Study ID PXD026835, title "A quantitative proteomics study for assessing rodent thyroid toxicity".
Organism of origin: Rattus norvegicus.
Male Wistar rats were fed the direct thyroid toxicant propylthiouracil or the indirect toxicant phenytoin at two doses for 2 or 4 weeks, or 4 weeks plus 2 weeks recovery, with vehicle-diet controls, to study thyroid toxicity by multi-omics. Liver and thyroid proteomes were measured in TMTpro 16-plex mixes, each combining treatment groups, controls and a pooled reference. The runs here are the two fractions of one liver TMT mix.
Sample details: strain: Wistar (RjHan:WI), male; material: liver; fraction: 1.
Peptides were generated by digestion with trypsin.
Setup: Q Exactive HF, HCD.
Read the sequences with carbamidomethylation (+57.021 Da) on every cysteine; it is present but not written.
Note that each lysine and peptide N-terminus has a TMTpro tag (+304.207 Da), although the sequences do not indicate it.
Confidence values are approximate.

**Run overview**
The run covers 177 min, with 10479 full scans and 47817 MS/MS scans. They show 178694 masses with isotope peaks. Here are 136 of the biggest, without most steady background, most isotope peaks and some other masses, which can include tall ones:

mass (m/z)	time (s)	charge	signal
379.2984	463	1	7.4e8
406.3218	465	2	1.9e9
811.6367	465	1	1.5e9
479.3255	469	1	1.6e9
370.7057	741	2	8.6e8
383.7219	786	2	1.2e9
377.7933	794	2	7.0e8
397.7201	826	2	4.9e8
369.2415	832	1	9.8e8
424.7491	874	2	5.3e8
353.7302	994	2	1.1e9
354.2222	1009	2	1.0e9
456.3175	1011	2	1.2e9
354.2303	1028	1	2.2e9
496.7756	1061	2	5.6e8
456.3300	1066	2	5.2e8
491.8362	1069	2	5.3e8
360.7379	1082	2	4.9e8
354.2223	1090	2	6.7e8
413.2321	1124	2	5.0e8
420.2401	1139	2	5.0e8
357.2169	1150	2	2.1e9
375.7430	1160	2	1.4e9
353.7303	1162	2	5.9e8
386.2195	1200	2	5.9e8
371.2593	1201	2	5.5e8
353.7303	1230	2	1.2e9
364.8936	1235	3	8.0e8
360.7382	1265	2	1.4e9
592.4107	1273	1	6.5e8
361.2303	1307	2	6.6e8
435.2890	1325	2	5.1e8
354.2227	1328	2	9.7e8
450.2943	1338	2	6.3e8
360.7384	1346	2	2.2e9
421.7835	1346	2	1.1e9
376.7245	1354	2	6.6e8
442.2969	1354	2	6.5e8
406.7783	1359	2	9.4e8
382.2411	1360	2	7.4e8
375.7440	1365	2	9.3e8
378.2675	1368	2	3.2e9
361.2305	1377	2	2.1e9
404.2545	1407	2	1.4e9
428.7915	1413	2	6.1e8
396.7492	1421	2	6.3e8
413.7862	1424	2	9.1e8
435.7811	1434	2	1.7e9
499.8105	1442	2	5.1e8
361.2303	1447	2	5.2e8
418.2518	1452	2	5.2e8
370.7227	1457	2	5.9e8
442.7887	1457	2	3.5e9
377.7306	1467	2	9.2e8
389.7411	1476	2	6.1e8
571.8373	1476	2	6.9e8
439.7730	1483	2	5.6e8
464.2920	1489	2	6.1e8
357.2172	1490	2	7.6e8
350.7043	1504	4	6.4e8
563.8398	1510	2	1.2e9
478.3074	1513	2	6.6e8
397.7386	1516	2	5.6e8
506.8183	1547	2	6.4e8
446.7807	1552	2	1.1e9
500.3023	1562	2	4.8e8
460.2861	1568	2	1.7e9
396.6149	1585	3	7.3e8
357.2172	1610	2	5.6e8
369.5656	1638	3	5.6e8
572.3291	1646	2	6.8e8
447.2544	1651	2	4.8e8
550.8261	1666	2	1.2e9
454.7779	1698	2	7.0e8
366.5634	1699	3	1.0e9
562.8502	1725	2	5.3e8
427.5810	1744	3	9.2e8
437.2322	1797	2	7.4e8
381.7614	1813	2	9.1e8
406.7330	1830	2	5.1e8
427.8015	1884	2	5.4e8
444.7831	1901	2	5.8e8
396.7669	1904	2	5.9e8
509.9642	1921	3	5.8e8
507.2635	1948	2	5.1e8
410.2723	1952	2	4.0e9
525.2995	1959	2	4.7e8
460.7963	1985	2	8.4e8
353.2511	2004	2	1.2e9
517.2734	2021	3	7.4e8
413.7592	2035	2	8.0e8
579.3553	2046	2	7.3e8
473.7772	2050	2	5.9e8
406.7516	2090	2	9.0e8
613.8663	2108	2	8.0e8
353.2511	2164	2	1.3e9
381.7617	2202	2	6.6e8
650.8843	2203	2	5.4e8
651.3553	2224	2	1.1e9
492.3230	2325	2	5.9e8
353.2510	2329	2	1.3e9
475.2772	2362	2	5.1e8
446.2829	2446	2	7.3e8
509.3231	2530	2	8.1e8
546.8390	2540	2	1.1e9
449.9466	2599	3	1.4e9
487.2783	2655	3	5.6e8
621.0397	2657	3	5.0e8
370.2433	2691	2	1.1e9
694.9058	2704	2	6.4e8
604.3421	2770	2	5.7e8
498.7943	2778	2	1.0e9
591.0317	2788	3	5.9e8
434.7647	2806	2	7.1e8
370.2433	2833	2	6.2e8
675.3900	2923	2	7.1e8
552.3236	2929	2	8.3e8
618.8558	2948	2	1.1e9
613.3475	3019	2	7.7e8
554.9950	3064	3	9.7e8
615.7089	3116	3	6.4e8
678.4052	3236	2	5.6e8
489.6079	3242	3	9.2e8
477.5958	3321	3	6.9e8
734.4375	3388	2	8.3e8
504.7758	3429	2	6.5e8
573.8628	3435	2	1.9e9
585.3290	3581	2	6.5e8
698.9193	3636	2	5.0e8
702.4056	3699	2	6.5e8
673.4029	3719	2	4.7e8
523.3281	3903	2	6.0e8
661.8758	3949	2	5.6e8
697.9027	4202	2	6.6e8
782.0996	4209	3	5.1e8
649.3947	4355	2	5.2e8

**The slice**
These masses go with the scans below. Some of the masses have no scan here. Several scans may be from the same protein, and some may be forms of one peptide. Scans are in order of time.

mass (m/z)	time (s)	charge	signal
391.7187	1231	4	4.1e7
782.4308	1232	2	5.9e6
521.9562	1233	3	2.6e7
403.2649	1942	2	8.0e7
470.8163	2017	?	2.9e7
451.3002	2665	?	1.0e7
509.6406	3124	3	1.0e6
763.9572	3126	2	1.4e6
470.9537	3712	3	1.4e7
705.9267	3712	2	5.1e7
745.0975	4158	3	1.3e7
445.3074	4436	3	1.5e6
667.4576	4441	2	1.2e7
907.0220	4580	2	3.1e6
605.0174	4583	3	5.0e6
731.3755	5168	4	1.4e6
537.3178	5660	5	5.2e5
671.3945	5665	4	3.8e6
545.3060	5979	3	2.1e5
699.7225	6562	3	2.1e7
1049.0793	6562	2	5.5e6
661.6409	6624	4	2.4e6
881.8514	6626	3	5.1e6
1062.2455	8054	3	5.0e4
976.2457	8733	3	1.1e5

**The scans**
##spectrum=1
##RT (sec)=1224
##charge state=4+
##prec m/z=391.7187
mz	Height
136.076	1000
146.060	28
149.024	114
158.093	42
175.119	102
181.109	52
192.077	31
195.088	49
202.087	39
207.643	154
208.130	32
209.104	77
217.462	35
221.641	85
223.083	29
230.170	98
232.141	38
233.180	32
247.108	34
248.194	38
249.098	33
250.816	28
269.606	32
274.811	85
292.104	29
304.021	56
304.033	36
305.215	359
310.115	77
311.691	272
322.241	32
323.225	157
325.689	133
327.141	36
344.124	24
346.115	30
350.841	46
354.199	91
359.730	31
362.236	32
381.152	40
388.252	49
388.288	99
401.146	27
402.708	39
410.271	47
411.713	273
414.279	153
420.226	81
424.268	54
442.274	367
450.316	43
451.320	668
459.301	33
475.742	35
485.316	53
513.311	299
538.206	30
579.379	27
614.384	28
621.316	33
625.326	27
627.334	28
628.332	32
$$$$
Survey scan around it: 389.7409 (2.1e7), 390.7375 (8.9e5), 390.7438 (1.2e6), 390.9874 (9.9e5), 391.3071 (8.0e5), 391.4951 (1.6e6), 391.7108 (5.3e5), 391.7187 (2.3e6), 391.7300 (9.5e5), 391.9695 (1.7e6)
Suggested sequence: HAHGDQYK 99%
Ions assigned:
136.076,imm Y
451.320,y(1)
442.274,b(1)
305.215,tag ion
513.311,b(2)
411.713,b(5)(2+)
414.279,a(1)
325.689,b(3)(2+)
354.199,b(4)(2+)
221.641,b(1)(2+)
274.811,b(5)(3+)
209.104,AH internal
310.115,HGD internal
485.316,a(2)
181.109,AH-CO internal
195.088,HG internal
381.152,AHGD internal
402.708,b(5)-H2O(2+)
217.462,b(3)(3+)
475.742,b(6)(2+)
614.384,y(2)

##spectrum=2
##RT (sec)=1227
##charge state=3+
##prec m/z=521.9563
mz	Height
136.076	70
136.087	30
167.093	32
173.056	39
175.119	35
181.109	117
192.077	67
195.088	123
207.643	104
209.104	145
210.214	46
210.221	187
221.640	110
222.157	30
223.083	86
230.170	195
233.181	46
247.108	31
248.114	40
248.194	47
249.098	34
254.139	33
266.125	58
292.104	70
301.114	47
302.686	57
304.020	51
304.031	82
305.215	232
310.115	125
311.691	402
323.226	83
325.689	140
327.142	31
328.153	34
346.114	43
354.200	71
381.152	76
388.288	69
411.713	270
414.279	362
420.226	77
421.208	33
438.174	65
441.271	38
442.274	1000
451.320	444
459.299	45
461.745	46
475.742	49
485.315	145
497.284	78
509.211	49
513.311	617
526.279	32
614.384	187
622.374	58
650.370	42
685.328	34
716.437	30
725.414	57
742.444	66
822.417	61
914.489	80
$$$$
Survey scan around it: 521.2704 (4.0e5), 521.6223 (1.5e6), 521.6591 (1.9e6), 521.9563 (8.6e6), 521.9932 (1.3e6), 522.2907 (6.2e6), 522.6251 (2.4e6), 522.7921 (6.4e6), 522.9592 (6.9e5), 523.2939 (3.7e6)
Same neutral mass as scan 1, at another charge and at about the same time. Shared peaks include scan 1's b(1)(2+), b(2), b(3)(2+), b(4)(2+), b(5)(2+), b(6)(2+), y(1) and y(2).
Suggested sequence: HAHGDQYK 99%
Ions assigned:
442.274,b(1)
513.311,b(2)
451.320,y(1)
414.279,a(1)
411.713,b(5)(2+)
305.215,tag ion
614.384,y(2)
485.315,a(2)
209.104,AH internal
325.689,b(3)(2+)
310.115,HGD internal
195.088,HG internal
181.109,AH-CO internal
221.640,b(1)(2+)
914.489,y(5)
381.152,AHGD internal
354.200,b(4)(2+)
136.076,imm Y
742.444,y(3)
438.174,HGDQ internal
822.417,b(5)
622.374,a(3)
266.125,AHG internal
725.414,y(3)-NH3
475.742,b(6)(2+)
301.114,GDQ internal
650.370,b(3)
173.056,GD internal
526.279,y(6)(2+)
167.093,HG-CO internal

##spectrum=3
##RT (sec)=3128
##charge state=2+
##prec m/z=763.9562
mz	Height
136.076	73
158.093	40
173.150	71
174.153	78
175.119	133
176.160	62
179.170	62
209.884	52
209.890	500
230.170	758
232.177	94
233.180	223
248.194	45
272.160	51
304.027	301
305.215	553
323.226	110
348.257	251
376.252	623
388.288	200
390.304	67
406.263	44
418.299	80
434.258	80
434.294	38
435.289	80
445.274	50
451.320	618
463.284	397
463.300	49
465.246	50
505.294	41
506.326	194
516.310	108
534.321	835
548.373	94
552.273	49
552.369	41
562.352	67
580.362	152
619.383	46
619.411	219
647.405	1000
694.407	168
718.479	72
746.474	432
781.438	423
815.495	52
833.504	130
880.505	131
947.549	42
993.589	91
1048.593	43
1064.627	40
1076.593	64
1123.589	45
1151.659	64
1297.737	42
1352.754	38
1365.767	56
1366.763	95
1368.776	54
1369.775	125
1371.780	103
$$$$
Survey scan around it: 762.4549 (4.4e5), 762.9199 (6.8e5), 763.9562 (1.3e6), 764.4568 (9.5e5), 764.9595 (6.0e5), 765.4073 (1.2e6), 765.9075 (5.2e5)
Suggested sequence: ASALVSNEK 99%
Ions assigned:
647.405,b(4)
534.321,b(3)
376.252,b(1)
451.320,y(1)
305.215,tag ion
746.474,b(5)
781.438,y(4)
463.284,b(2)
348.257,a(1)
619.411,a(4)
506.326,a(3)
694.407,y(3)
580.362,y(2)
880.505,y(5)
833.504,b(6)
516.310,b(3)-H2O
993.589,y(6)
435.289,a(2)
718.479,a(5)
562.352,y(2)-H2O
1076.593,b(8)
1151.659,y(8)
815.495,b(6)-H2O
272.160,SAL internal
445.274,b(2)-H2O
1048.593,a(8)
947.549,b(7)
1064.627,y(7)
434.294,y(1)-NH3

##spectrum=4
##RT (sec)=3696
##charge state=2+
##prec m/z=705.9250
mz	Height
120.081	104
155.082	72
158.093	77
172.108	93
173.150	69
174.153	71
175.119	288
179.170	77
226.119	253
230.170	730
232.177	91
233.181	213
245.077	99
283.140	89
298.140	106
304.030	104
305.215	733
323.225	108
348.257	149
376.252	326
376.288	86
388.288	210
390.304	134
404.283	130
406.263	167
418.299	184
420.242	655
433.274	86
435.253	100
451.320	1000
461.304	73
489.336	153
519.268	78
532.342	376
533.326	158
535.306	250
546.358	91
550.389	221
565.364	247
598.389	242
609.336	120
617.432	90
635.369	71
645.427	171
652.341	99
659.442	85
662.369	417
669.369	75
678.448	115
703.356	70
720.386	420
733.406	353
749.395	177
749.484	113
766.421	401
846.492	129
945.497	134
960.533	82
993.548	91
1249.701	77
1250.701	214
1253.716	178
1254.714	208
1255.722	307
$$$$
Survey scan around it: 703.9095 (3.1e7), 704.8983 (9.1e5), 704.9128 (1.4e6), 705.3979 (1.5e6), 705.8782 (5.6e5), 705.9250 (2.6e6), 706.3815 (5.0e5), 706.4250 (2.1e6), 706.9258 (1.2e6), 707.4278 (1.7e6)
Suggested sequence: DIEALNK 99%
Ions assigned:
451.320,y(1)
305.215,tag ion
420.242,b(1)
662.369,b(3)
733.406,b(4)
565.364,y(2)
533.326,b(2)
846.492,b(5)
678.448,y(3)
749.484,y(4)
960.533,b(6)

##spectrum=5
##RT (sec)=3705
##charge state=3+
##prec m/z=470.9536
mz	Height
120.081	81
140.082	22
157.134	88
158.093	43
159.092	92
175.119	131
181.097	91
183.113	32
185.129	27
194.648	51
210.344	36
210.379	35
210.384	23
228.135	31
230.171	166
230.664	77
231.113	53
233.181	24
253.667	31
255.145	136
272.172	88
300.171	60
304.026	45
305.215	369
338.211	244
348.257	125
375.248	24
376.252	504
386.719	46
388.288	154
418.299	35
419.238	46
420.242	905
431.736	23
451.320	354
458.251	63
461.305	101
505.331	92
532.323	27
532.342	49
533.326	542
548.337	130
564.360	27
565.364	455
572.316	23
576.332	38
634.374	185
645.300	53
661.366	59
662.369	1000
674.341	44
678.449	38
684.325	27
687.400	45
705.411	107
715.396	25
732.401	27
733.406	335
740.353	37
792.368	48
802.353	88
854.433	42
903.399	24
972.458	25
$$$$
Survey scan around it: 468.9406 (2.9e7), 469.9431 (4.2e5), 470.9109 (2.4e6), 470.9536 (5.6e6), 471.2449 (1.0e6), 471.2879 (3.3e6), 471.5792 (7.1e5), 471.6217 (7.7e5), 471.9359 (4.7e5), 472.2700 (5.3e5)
The same neutral mass as scan 4, in a different charge state and at about the same time. Shared peaks include scan 4's b(1), b(2), b(3), b(4), y(1), y(2) and y(3).
Suggested sequence: DIEALNK 98%
Ions assigned:
662.369,b(3)
420.242,b(1)
533.326,b(2)
565.364,y(2)
305.215,tag ion
451.320,y(1)
733.406,b(4)
634.374,a(3)
548.337,y(2)-NH3
705.411,a(4)
505.331,a(2)
157.134,AL-CO internal
678.449,y(3)
228.135,LN internal
185.129,AL internal
715.396,b(4)-H2O
375.248,y(4)(2+)

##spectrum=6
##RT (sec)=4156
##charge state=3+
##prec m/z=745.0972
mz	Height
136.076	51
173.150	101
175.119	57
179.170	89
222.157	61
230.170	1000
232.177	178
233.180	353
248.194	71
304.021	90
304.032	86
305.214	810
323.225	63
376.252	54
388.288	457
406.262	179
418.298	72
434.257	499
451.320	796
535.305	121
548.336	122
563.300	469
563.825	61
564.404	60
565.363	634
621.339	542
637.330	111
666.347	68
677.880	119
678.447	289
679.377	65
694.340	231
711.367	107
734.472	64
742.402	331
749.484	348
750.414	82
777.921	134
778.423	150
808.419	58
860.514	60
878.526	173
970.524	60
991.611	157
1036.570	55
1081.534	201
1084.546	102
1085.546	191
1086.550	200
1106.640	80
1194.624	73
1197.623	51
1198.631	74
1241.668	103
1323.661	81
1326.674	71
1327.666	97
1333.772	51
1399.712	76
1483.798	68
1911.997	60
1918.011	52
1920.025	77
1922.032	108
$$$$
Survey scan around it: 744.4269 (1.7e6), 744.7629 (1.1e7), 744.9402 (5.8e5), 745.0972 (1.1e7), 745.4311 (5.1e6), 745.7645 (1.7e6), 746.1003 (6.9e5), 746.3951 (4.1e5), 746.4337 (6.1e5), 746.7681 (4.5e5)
Suggested sequence: EEMKDIEALNK with an M+1 precursor 99%
Ions assigned:
305.214,tag ion
451.320,y(1)
565.363,y(2)
621.339,b(5)(2+)
434.257,b(1)
563.300,b(2)
749.484,y(4)
742.402,b(7)(2+)
678.447,y(3)
694.340,b(3)
406.262,a(1)
878.526,y(5)
991.611,y(6)
778.423,b(8)(2+) M+1
777.921,b(8)(2+)
548.336,y(2)-NH3
535.305,a(2)
677.880,b(6)(2+)
1241.668,b(5)
1106.640,y(7)
666.347,a(3)
1483.798,b(7)
679.377,MKD internal
563.825,b(4)(2+)
860.514,y(5)-H2O
808.419,EMKD internal

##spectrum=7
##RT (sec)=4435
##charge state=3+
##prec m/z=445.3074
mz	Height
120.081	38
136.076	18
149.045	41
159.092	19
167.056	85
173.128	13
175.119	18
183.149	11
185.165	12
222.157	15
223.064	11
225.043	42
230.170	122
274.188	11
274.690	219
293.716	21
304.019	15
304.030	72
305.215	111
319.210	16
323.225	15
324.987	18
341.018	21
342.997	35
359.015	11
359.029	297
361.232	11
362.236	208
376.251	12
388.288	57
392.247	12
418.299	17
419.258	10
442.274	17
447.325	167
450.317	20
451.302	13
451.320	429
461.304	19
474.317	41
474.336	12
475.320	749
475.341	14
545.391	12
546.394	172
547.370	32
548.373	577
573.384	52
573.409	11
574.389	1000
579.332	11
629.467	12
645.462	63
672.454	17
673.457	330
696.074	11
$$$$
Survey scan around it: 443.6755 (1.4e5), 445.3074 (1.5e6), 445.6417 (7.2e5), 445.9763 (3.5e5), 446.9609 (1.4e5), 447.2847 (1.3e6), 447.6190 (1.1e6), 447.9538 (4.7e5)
Suggested sequence: GLVVIPK 95%
Ions assigned:
574.389,b(3)
475.320,b(2)
548.373,y(2)
451.320,y(1)
673.457,b(4)
274.690,y(2)(2+)
362.236,b(1)
546.394,a(3)
447.325,a(2)
305.215,tag ion
645.462,a(4)

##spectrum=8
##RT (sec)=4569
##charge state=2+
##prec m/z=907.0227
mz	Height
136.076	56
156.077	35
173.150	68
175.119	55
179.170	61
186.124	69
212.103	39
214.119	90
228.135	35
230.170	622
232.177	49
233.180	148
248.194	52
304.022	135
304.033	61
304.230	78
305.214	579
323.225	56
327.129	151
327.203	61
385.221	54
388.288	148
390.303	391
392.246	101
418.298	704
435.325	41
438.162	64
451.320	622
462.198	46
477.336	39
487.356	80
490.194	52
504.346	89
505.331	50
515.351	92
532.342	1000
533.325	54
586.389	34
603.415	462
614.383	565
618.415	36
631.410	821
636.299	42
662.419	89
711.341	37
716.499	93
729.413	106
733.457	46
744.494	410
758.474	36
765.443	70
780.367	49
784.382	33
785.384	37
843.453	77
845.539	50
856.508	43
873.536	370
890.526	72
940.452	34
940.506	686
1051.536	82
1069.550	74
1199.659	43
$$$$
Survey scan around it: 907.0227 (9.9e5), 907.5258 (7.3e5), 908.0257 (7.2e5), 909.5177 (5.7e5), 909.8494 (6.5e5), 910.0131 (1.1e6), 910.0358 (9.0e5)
Suggested sequence: LNVIEPNDYK 99%
Ions assigned:
532.342,b(2)
631.410,b(3)
418.298,b(1)
940.506,y(5)
451.320,y(1)
305.214,tag ion
614.383,y(2)
603.415,a(3)
744.494,b(4)
390.303,a(1)
873.536,b(5)
327.129,PND internal
729.413,y(3)
716.499,a(4)
214.119,NV internal
504.346,a(2)
1051.536,y(6)-H2O
843.453,y(4)
1069.550,y(6)
186.124,NV-CO internal
327.203,NVI internal
136.076,imm Y
490.194,PNDY internal
845.539,a(5)
856.508,b(5)-NH3
1199.659,b(8)
212.103,PN internal

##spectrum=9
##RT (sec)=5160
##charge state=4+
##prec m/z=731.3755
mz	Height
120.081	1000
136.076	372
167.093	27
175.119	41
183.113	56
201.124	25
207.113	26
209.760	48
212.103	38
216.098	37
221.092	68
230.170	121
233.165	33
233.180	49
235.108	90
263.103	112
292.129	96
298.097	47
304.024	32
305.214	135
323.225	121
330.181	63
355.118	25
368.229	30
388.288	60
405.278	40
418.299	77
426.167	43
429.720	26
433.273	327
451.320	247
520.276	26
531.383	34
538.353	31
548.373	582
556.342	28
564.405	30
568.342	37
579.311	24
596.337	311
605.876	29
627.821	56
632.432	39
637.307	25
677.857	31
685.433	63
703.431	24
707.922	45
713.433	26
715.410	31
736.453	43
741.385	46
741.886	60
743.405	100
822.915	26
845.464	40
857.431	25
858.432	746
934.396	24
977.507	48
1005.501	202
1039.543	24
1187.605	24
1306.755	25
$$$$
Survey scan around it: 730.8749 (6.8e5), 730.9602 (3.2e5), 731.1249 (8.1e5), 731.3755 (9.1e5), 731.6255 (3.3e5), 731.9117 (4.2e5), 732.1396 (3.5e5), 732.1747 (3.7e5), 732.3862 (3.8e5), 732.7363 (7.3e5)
Suggested sequence: QYFDFLSAYGAVSQGHCHPK with an M+2 precursor 99%
Ions assigned:
120.081,imm F
858.432,b(4)
548.373,y(2)
136.076,imm Y
433.273,b(1)
596.337,b(2)
451.320,y(1)
1005.501,b(5)
305.214,tag ion
263.103,FD internal
743.405,b(3)
292.129,AYG internal
235.108,AY internal
221.092,YG internal
685.433,y(3)
741.886,y(11)(2+) M+1
183.113,LS-H2O internal
627.821,y(8)(2+)
977.507,a(5)
298.097,HC internal
741.385,y(11)(2+)
426.167,YFD internal
405.278,a(1)
845.464,y(4)
568.342,a(2)
216.098,SQ internal
715.410,a(3)
207.113,AY-CO internal
520.276,y(6)(2+)
822.915,y(12)(2+)
355.118,GHC internal
201.124,LS internal
579.311,b(2)-NH3
1039.543,y(6)
1187.605,b(7)-H2O

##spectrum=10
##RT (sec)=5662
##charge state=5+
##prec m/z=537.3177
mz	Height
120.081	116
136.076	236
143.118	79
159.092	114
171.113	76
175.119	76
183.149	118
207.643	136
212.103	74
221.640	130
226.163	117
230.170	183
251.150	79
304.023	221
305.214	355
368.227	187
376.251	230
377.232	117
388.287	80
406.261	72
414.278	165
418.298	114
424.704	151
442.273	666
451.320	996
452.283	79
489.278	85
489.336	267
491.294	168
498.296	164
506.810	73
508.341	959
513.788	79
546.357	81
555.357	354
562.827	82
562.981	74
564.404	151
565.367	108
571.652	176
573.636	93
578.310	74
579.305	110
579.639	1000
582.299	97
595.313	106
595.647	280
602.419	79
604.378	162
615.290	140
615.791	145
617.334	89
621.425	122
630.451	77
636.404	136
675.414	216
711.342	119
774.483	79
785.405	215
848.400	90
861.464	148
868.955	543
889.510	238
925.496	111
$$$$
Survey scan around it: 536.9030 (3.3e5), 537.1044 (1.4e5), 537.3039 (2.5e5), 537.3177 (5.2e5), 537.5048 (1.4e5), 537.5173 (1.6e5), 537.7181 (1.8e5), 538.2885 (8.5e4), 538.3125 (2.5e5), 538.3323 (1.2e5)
Suggested sequence: WLAVDHENVRPDIVLLGK 99%
Ions assigned:
579.639,b(12)(3+)
451.320,y(1)
508.341,y(2)
868.955,b(12)(2+)
305.214,tag ion
889.510,b(5)
675.414,b(3)
491.294,b(1)
604.378,b(2)
621.425,y(3)
226.163,y(1)(2+)
159.092,imm W
925.496,b(13)(2+)
617.334,b(13)(3+)
513.788,b(6)(2+)
143.118,AV-CO internal
774.483,b(4)
171.113,AV internal
578.310,b(7)(2+)

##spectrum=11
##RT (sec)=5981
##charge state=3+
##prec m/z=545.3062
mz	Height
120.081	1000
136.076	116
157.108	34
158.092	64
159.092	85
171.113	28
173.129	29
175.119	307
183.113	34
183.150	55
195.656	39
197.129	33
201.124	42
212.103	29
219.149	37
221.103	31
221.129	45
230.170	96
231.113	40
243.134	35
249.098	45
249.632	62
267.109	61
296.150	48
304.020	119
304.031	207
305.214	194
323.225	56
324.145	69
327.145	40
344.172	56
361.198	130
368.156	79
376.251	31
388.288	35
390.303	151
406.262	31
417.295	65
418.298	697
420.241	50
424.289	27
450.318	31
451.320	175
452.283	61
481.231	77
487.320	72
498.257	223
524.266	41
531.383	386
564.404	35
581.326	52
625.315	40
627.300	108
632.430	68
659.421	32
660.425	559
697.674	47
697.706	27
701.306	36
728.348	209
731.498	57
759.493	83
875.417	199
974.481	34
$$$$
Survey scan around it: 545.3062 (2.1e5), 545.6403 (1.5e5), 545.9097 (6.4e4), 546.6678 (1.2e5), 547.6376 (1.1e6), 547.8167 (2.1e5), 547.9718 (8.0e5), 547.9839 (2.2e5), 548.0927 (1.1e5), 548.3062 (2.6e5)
Suggested sequence: LLEVFTEHWR 99%
Ions assigned:
120.081,imm F
418.298,b(1)
660.425,b(3)
531.383,b(2)
175.119,y(1)
498.257,y(3)
728.348,y(5)
875.417,y(6)
305.214,tag ion
390.303,a(1)
361.198,y(2)
627.300,y(4)
159.092,imm W
759.493,b(4)
368.156,TEH internal
481.231,y(3)-NH3
324.145,HW internal
632.430,a(3)
158.092,y(1)-NH3
249.632,y(3)(2+)
267.109,EH internal
731.498,a(4)
344.172,y(2)-NH3
296.150,HW-CO internal
249.098,EH-H2O internal
243.134,LE internal
974.481,y(7)
157.108,y(1)-H2O

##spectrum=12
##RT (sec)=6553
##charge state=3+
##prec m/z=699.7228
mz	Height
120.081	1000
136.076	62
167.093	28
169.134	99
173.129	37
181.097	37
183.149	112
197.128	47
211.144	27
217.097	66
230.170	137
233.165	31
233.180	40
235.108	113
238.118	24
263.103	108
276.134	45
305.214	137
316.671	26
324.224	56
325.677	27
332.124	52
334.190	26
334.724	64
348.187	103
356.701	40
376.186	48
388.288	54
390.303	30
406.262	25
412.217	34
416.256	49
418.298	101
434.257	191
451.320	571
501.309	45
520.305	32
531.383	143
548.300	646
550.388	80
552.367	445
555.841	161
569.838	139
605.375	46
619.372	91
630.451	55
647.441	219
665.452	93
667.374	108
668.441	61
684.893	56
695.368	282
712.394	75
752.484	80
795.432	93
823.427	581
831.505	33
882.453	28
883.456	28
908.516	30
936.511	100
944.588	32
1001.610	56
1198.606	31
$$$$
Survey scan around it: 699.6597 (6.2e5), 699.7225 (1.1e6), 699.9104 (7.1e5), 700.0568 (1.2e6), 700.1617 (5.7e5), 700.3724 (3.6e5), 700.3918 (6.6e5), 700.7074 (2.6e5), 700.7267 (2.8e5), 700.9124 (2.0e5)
Suggested sequence: ENFQIFDFSLTK 99%
Ions assigned:
120.081,imm F
548.300,b(2)
823.427,b(4)
451.320,y(1)
552.367,y(2)
695.368,b(3)
647.441,y(3)-H2O
434.257,b(1)
305.214,tag ion
235.108,FS internal
667.374,a(3)
263.103,FD internal
936.511,b(5)
795.432,a(4)
665.452,y(3)
752.484,y(4)
217.097,FS-H2O internal
324.224,y(3)-H2O(2+)
376.186,IFD internal
276.134,FQ internal
520.305,a(2)
1198.606,b(7)
908.516,a(5)
406.262,a(1)

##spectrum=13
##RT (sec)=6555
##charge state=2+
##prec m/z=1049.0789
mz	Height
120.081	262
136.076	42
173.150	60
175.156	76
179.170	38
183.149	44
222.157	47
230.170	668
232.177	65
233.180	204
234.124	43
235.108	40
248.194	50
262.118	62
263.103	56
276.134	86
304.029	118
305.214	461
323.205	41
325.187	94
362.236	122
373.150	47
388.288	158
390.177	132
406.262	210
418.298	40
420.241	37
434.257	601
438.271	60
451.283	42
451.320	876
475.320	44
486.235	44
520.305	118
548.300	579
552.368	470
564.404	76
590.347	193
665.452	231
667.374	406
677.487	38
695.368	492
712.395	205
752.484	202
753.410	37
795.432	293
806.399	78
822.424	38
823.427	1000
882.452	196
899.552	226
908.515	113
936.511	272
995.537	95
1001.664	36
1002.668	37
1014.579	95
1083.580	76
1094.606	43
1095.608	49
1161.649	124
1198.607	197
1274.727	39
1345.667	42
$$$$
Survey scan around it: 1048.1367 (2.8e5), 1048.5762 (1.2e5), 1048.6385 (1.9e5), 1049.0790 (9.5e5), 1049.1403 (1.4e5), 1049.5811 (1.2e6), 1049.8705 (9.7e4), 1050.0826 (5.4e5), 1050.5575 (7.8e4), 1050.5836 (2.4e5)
Same neutral mass as scan 12, at another charge and at about the same time. The peaks in common include scan 12's b(3), b(4), b(5), b(7), y(1), y(2), y(3) and y(4).
Suggested sequence: ENFQIFDFSLTK 99%
Ions assigned:
823.427,b(4)
451.320,y(1)
434.257,b(1)
548.300,b(2)
695.368,b(3)
552.368,y(2)
305.214,tag ion
667.374,a(3)
795.432,a(4)
936.511,b(5)
120.081,imm F
665.452,y(3)
899.552,y(5)
406.262,a(1)
752.484,y(4)
1198.607,b(7)
390.177,NFQ internal
1161.649,y(7)
520.305,a(2)
908.515,a(5)
1014.579,y(6)
276.134,FQ internal
806.399,b(4)-NH3
1083.580,b(6)
262.118,NF internal
263.103,FD internal
234.124,NF-CO internal
1345.667,b(8)
235.108,FS internal
1274.727,y(8)
Likely interfering peptide: GIDYEIVPINLIK, 2+, precursor 1048.14. Ions: b(2) 475.320, y(2) 564.404, b(3) 590.347, y(3) 677.487, b(4) 753.410, b(5) 882.452, b(6) 995.537, y(6) 1001.664, b(7) 1094.606

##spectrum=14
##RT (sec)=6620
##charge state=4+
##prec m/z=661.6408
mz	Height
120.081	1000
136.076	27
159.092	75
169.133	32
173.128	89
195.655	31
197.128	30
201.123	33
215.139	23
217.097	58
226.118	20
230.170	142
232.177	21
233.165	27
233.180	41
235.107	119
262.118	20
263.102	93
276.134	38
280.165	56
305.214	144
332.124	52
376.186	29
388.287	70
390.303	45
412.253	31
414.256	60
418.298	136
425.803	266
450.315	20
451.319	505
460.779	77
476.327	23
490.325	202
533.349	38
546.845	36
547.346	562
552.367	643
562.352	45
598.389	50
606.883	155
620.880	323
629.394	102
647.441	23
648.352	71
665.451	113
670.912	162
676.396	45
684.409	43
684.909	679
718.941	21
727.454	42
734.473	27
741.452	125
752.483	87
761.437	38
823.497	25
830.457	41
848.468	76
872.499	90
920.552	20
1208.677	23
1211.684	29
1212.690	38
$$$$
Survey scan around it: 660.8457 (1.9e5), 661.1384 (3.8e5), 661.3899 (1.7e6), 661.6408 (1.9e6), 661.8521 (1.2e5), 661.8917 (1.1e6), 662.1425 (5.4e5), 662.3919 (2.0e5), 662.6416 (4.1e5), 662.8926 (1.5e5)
Suggested sequence: IKENFQIFDFSLTK with an M+1 precursor 99%
Ions assigned:
120.081,imm F
684.909,b(6)(2+)
552.367,y(2)
547.346,b(4)(2+)
451.319,y(1)
620.880,b(5)(2+)
425.803,b(2)(2+)
490.325,b(3)(2+)
305.214,tag ion
418.298,b(1)
741.452,b(7)(2+)
235.107,FS internal
665.451,y(3)
263.102,FD internal
872.499,b(9)(2+)
173.128,SL-CO internal
752.483,y(4)
217.097,FS-H2O internal
676.396,b(6)-NH3(2+)
390.303,a(1)
562.352,KE internal
276.134,FQ internal
201.123,SL internal
197.128,LT-H2O internal
376.186,IFD internal
734.473,y(4)-H2O
215.139,LT internal
647.441,y(3)-H2O
262.118,NF internal

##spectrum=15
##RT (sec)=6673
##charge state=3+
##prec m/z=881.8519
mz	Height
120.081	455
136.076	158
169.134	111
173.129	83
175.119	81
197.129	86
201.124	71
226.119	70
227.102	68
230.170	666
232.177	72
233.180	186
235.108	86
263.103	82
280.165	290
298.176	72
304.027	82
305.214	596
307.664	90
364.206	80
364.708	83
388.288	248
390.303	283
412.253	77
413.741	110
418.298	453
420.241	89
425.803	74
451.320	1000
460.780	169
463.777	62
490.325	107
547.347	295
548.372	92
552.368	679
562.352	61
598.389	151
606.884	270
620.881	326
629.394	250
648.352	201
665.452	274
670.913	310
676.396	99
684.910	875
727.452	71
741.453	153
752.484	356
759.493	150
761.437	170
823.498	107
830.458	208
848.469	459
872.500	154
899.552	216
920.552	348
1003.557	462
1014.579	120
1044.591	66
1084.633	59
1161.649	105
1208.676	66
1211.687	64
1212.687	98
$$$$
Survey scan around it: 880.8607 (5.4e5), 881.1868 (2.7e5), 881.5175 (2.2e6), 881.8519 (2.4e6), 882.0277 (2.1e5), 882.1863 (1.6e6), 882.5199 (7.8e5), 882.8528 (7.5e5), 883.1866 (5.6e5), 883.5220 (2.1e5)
Suggested sequence: IKENFQIFDFSLTK with an M+1 precursor 99%
Ions assigned:
451.320,y(1)
684.910,b(6)(2+)
552.368,y(2)
305.214,tag ion
120.081,imm F
418.298,b(1)
752.484,y(4)
620.881,b(5)(2+)
547.347,b(4)(2+)
390.303,a(1)
665.452,y(3)
899.552,y(5)
872.500,b(9)(2+)
741.453,b(7)(2+)
1014.579,y(6)
490.325,b(3)(2+)
1161.649,y(7)
676.396,b(6)-NH3(2+)
235.108,FS internal
173.129,SL-CO internal
263.103,FD internal
425.803,b(2)(2+)
201.124,SL internal
562.352,KE internal

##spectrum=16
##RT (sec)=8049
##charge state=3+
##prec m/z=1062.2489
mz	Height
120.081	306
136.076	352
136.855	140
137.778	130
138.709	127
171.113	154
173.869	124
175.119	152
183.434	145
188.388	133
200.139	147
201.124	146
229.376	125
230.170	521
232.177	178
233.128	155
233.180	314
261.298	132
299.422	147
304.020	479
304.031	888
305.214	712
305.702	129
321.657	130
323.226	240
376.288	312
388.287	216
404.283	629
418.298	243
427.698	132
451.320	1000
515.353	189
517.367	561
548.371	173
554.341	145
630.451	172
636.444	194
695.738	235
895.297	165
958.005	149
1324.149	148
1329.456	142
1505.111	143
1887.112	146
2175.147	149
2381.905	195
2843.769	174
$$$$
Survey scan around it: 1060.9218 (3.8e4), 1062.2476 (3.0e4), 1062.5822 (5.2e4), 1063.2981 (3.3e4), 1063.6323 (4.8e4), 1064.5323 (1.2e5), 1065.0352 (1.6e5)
Suggested sequence: none found

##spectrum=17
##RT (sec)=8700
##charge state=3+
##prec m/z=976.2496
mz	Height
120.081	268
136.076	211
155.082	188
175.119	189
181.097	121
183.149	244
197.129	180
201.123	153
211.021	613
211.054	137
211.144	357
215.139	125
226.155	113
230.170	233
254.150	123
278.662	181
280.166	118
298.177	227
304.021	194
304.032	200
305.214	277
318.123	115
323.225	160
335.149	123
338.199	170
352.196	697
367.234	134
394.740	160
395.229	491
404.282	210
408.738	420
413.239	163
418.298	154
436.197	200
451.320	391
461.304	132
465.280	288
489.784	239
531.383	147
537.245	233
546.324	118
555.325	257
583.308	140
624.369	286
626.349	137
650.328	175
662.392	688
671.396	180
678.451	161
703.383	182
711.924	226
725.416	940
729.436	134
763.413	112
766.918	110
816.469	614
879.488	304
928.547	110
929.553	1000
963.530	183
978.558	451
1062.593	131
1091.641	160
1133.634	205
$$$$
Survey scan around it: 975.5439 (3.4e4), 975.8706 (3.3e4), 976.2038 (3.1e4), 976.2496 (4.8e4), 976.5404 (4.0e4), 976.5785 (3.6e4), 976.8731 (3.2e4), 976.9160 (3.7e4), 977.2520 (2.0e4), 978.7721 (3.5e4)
Suggested sequence: HNFILPTLTVLSTLTLPLSSQLIT 60%
Ions assigned:
929.553,b(5)
352.196,b(3)(2+)
662.392,b(9)-H2O(2+)
816.469,b(4)
408.738,b(4)(2+)
465.280,b(5)(2+)
305.214,tag ion
120.081,imm F
555.325,b(7)-H2O(2+)
298.177,PLS internal
711.924,b(10)-H2O(2+)
703.383,b(3)
278.662,b(2)(2+)
671.396,b(9)(2+)
413.239,PTLT internal
626.349,PLSSQL internal
215.139,y(2)-H2O
280.166,PLS-H2O internal

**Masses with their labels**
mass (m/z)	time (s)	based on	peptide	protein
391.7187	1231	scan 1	HAHGDQYK	Idh2
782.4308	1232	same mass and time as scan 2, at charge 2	HAHGDQYK	Idh2
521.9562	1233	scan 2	HAHGDQYK	Idh2
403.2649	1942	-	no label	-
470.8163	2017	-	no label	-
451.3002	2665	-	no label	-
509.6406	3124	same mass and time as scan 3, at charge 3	ASALVSNEK	Letmd1
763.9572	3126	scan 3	ASALVSNEK	Letmd1
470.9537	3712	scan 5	DIEALNK	Akr1d1
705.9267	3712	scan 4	DIEALNK	Akr1d1
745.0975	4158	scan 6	EEMKDIEALNK with an M+1 precursor	Akr1d1
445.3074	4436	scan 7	GLVVIPK	Akr1d1
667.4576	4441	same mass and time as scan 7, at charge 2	GLVVIPK	Akr1d1
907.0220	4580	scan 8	LNVIEPNDYK	Ggct
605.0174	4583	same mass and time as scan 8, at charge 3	LNVIEPNDYK	Ggct
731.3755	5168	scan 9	QYFDFLSAYGAVSQGHCHPK with an M+2 precursor	Oat
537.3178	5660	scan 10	WLAVDHENVRPDIVLLGK	Oat
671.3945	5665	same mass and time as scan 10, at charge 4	WLAVDHENVRPDIVLLGK	Oat
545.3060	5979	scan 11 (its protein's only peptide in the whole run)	LLEVFTEHWR	Gbf1 (rests on one peptide)
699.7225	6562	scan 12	ENFQIFDFSLTK	Akr1d1
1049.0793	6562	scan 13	ENFQIFDFSLTK	Akr1d1
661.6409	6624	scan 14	IKENFQIFDFSLTK with an M+1 precursor	Akr1d1
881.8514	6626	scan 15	IKENFQIFDFSLTK with an M+1 precursor	Akr1d1
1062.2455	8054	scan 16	no label	-
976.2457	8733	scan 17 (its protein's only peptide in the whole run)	HNFILPTLTVLSTLTLPLSSQLIT (uncertain)	Mt-nd2, if the peptide is right (rests on one peptide)

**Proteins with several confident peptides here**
- Scans 4, 5, 6, 7, 12, 13, 14 and 15: 5 peptides of Aldo-keto reductase family 1 member D1 (Akr1d1, P31210). These scans cover residues 267-273 and 280-304 of its 326 residues.
- Scans 9 and 10: 2 peptides of Ornithine aminotransferase, mitochondrial (Oat, P04182). These scans cover residues 77-96 and 275-292 of its 439 residues.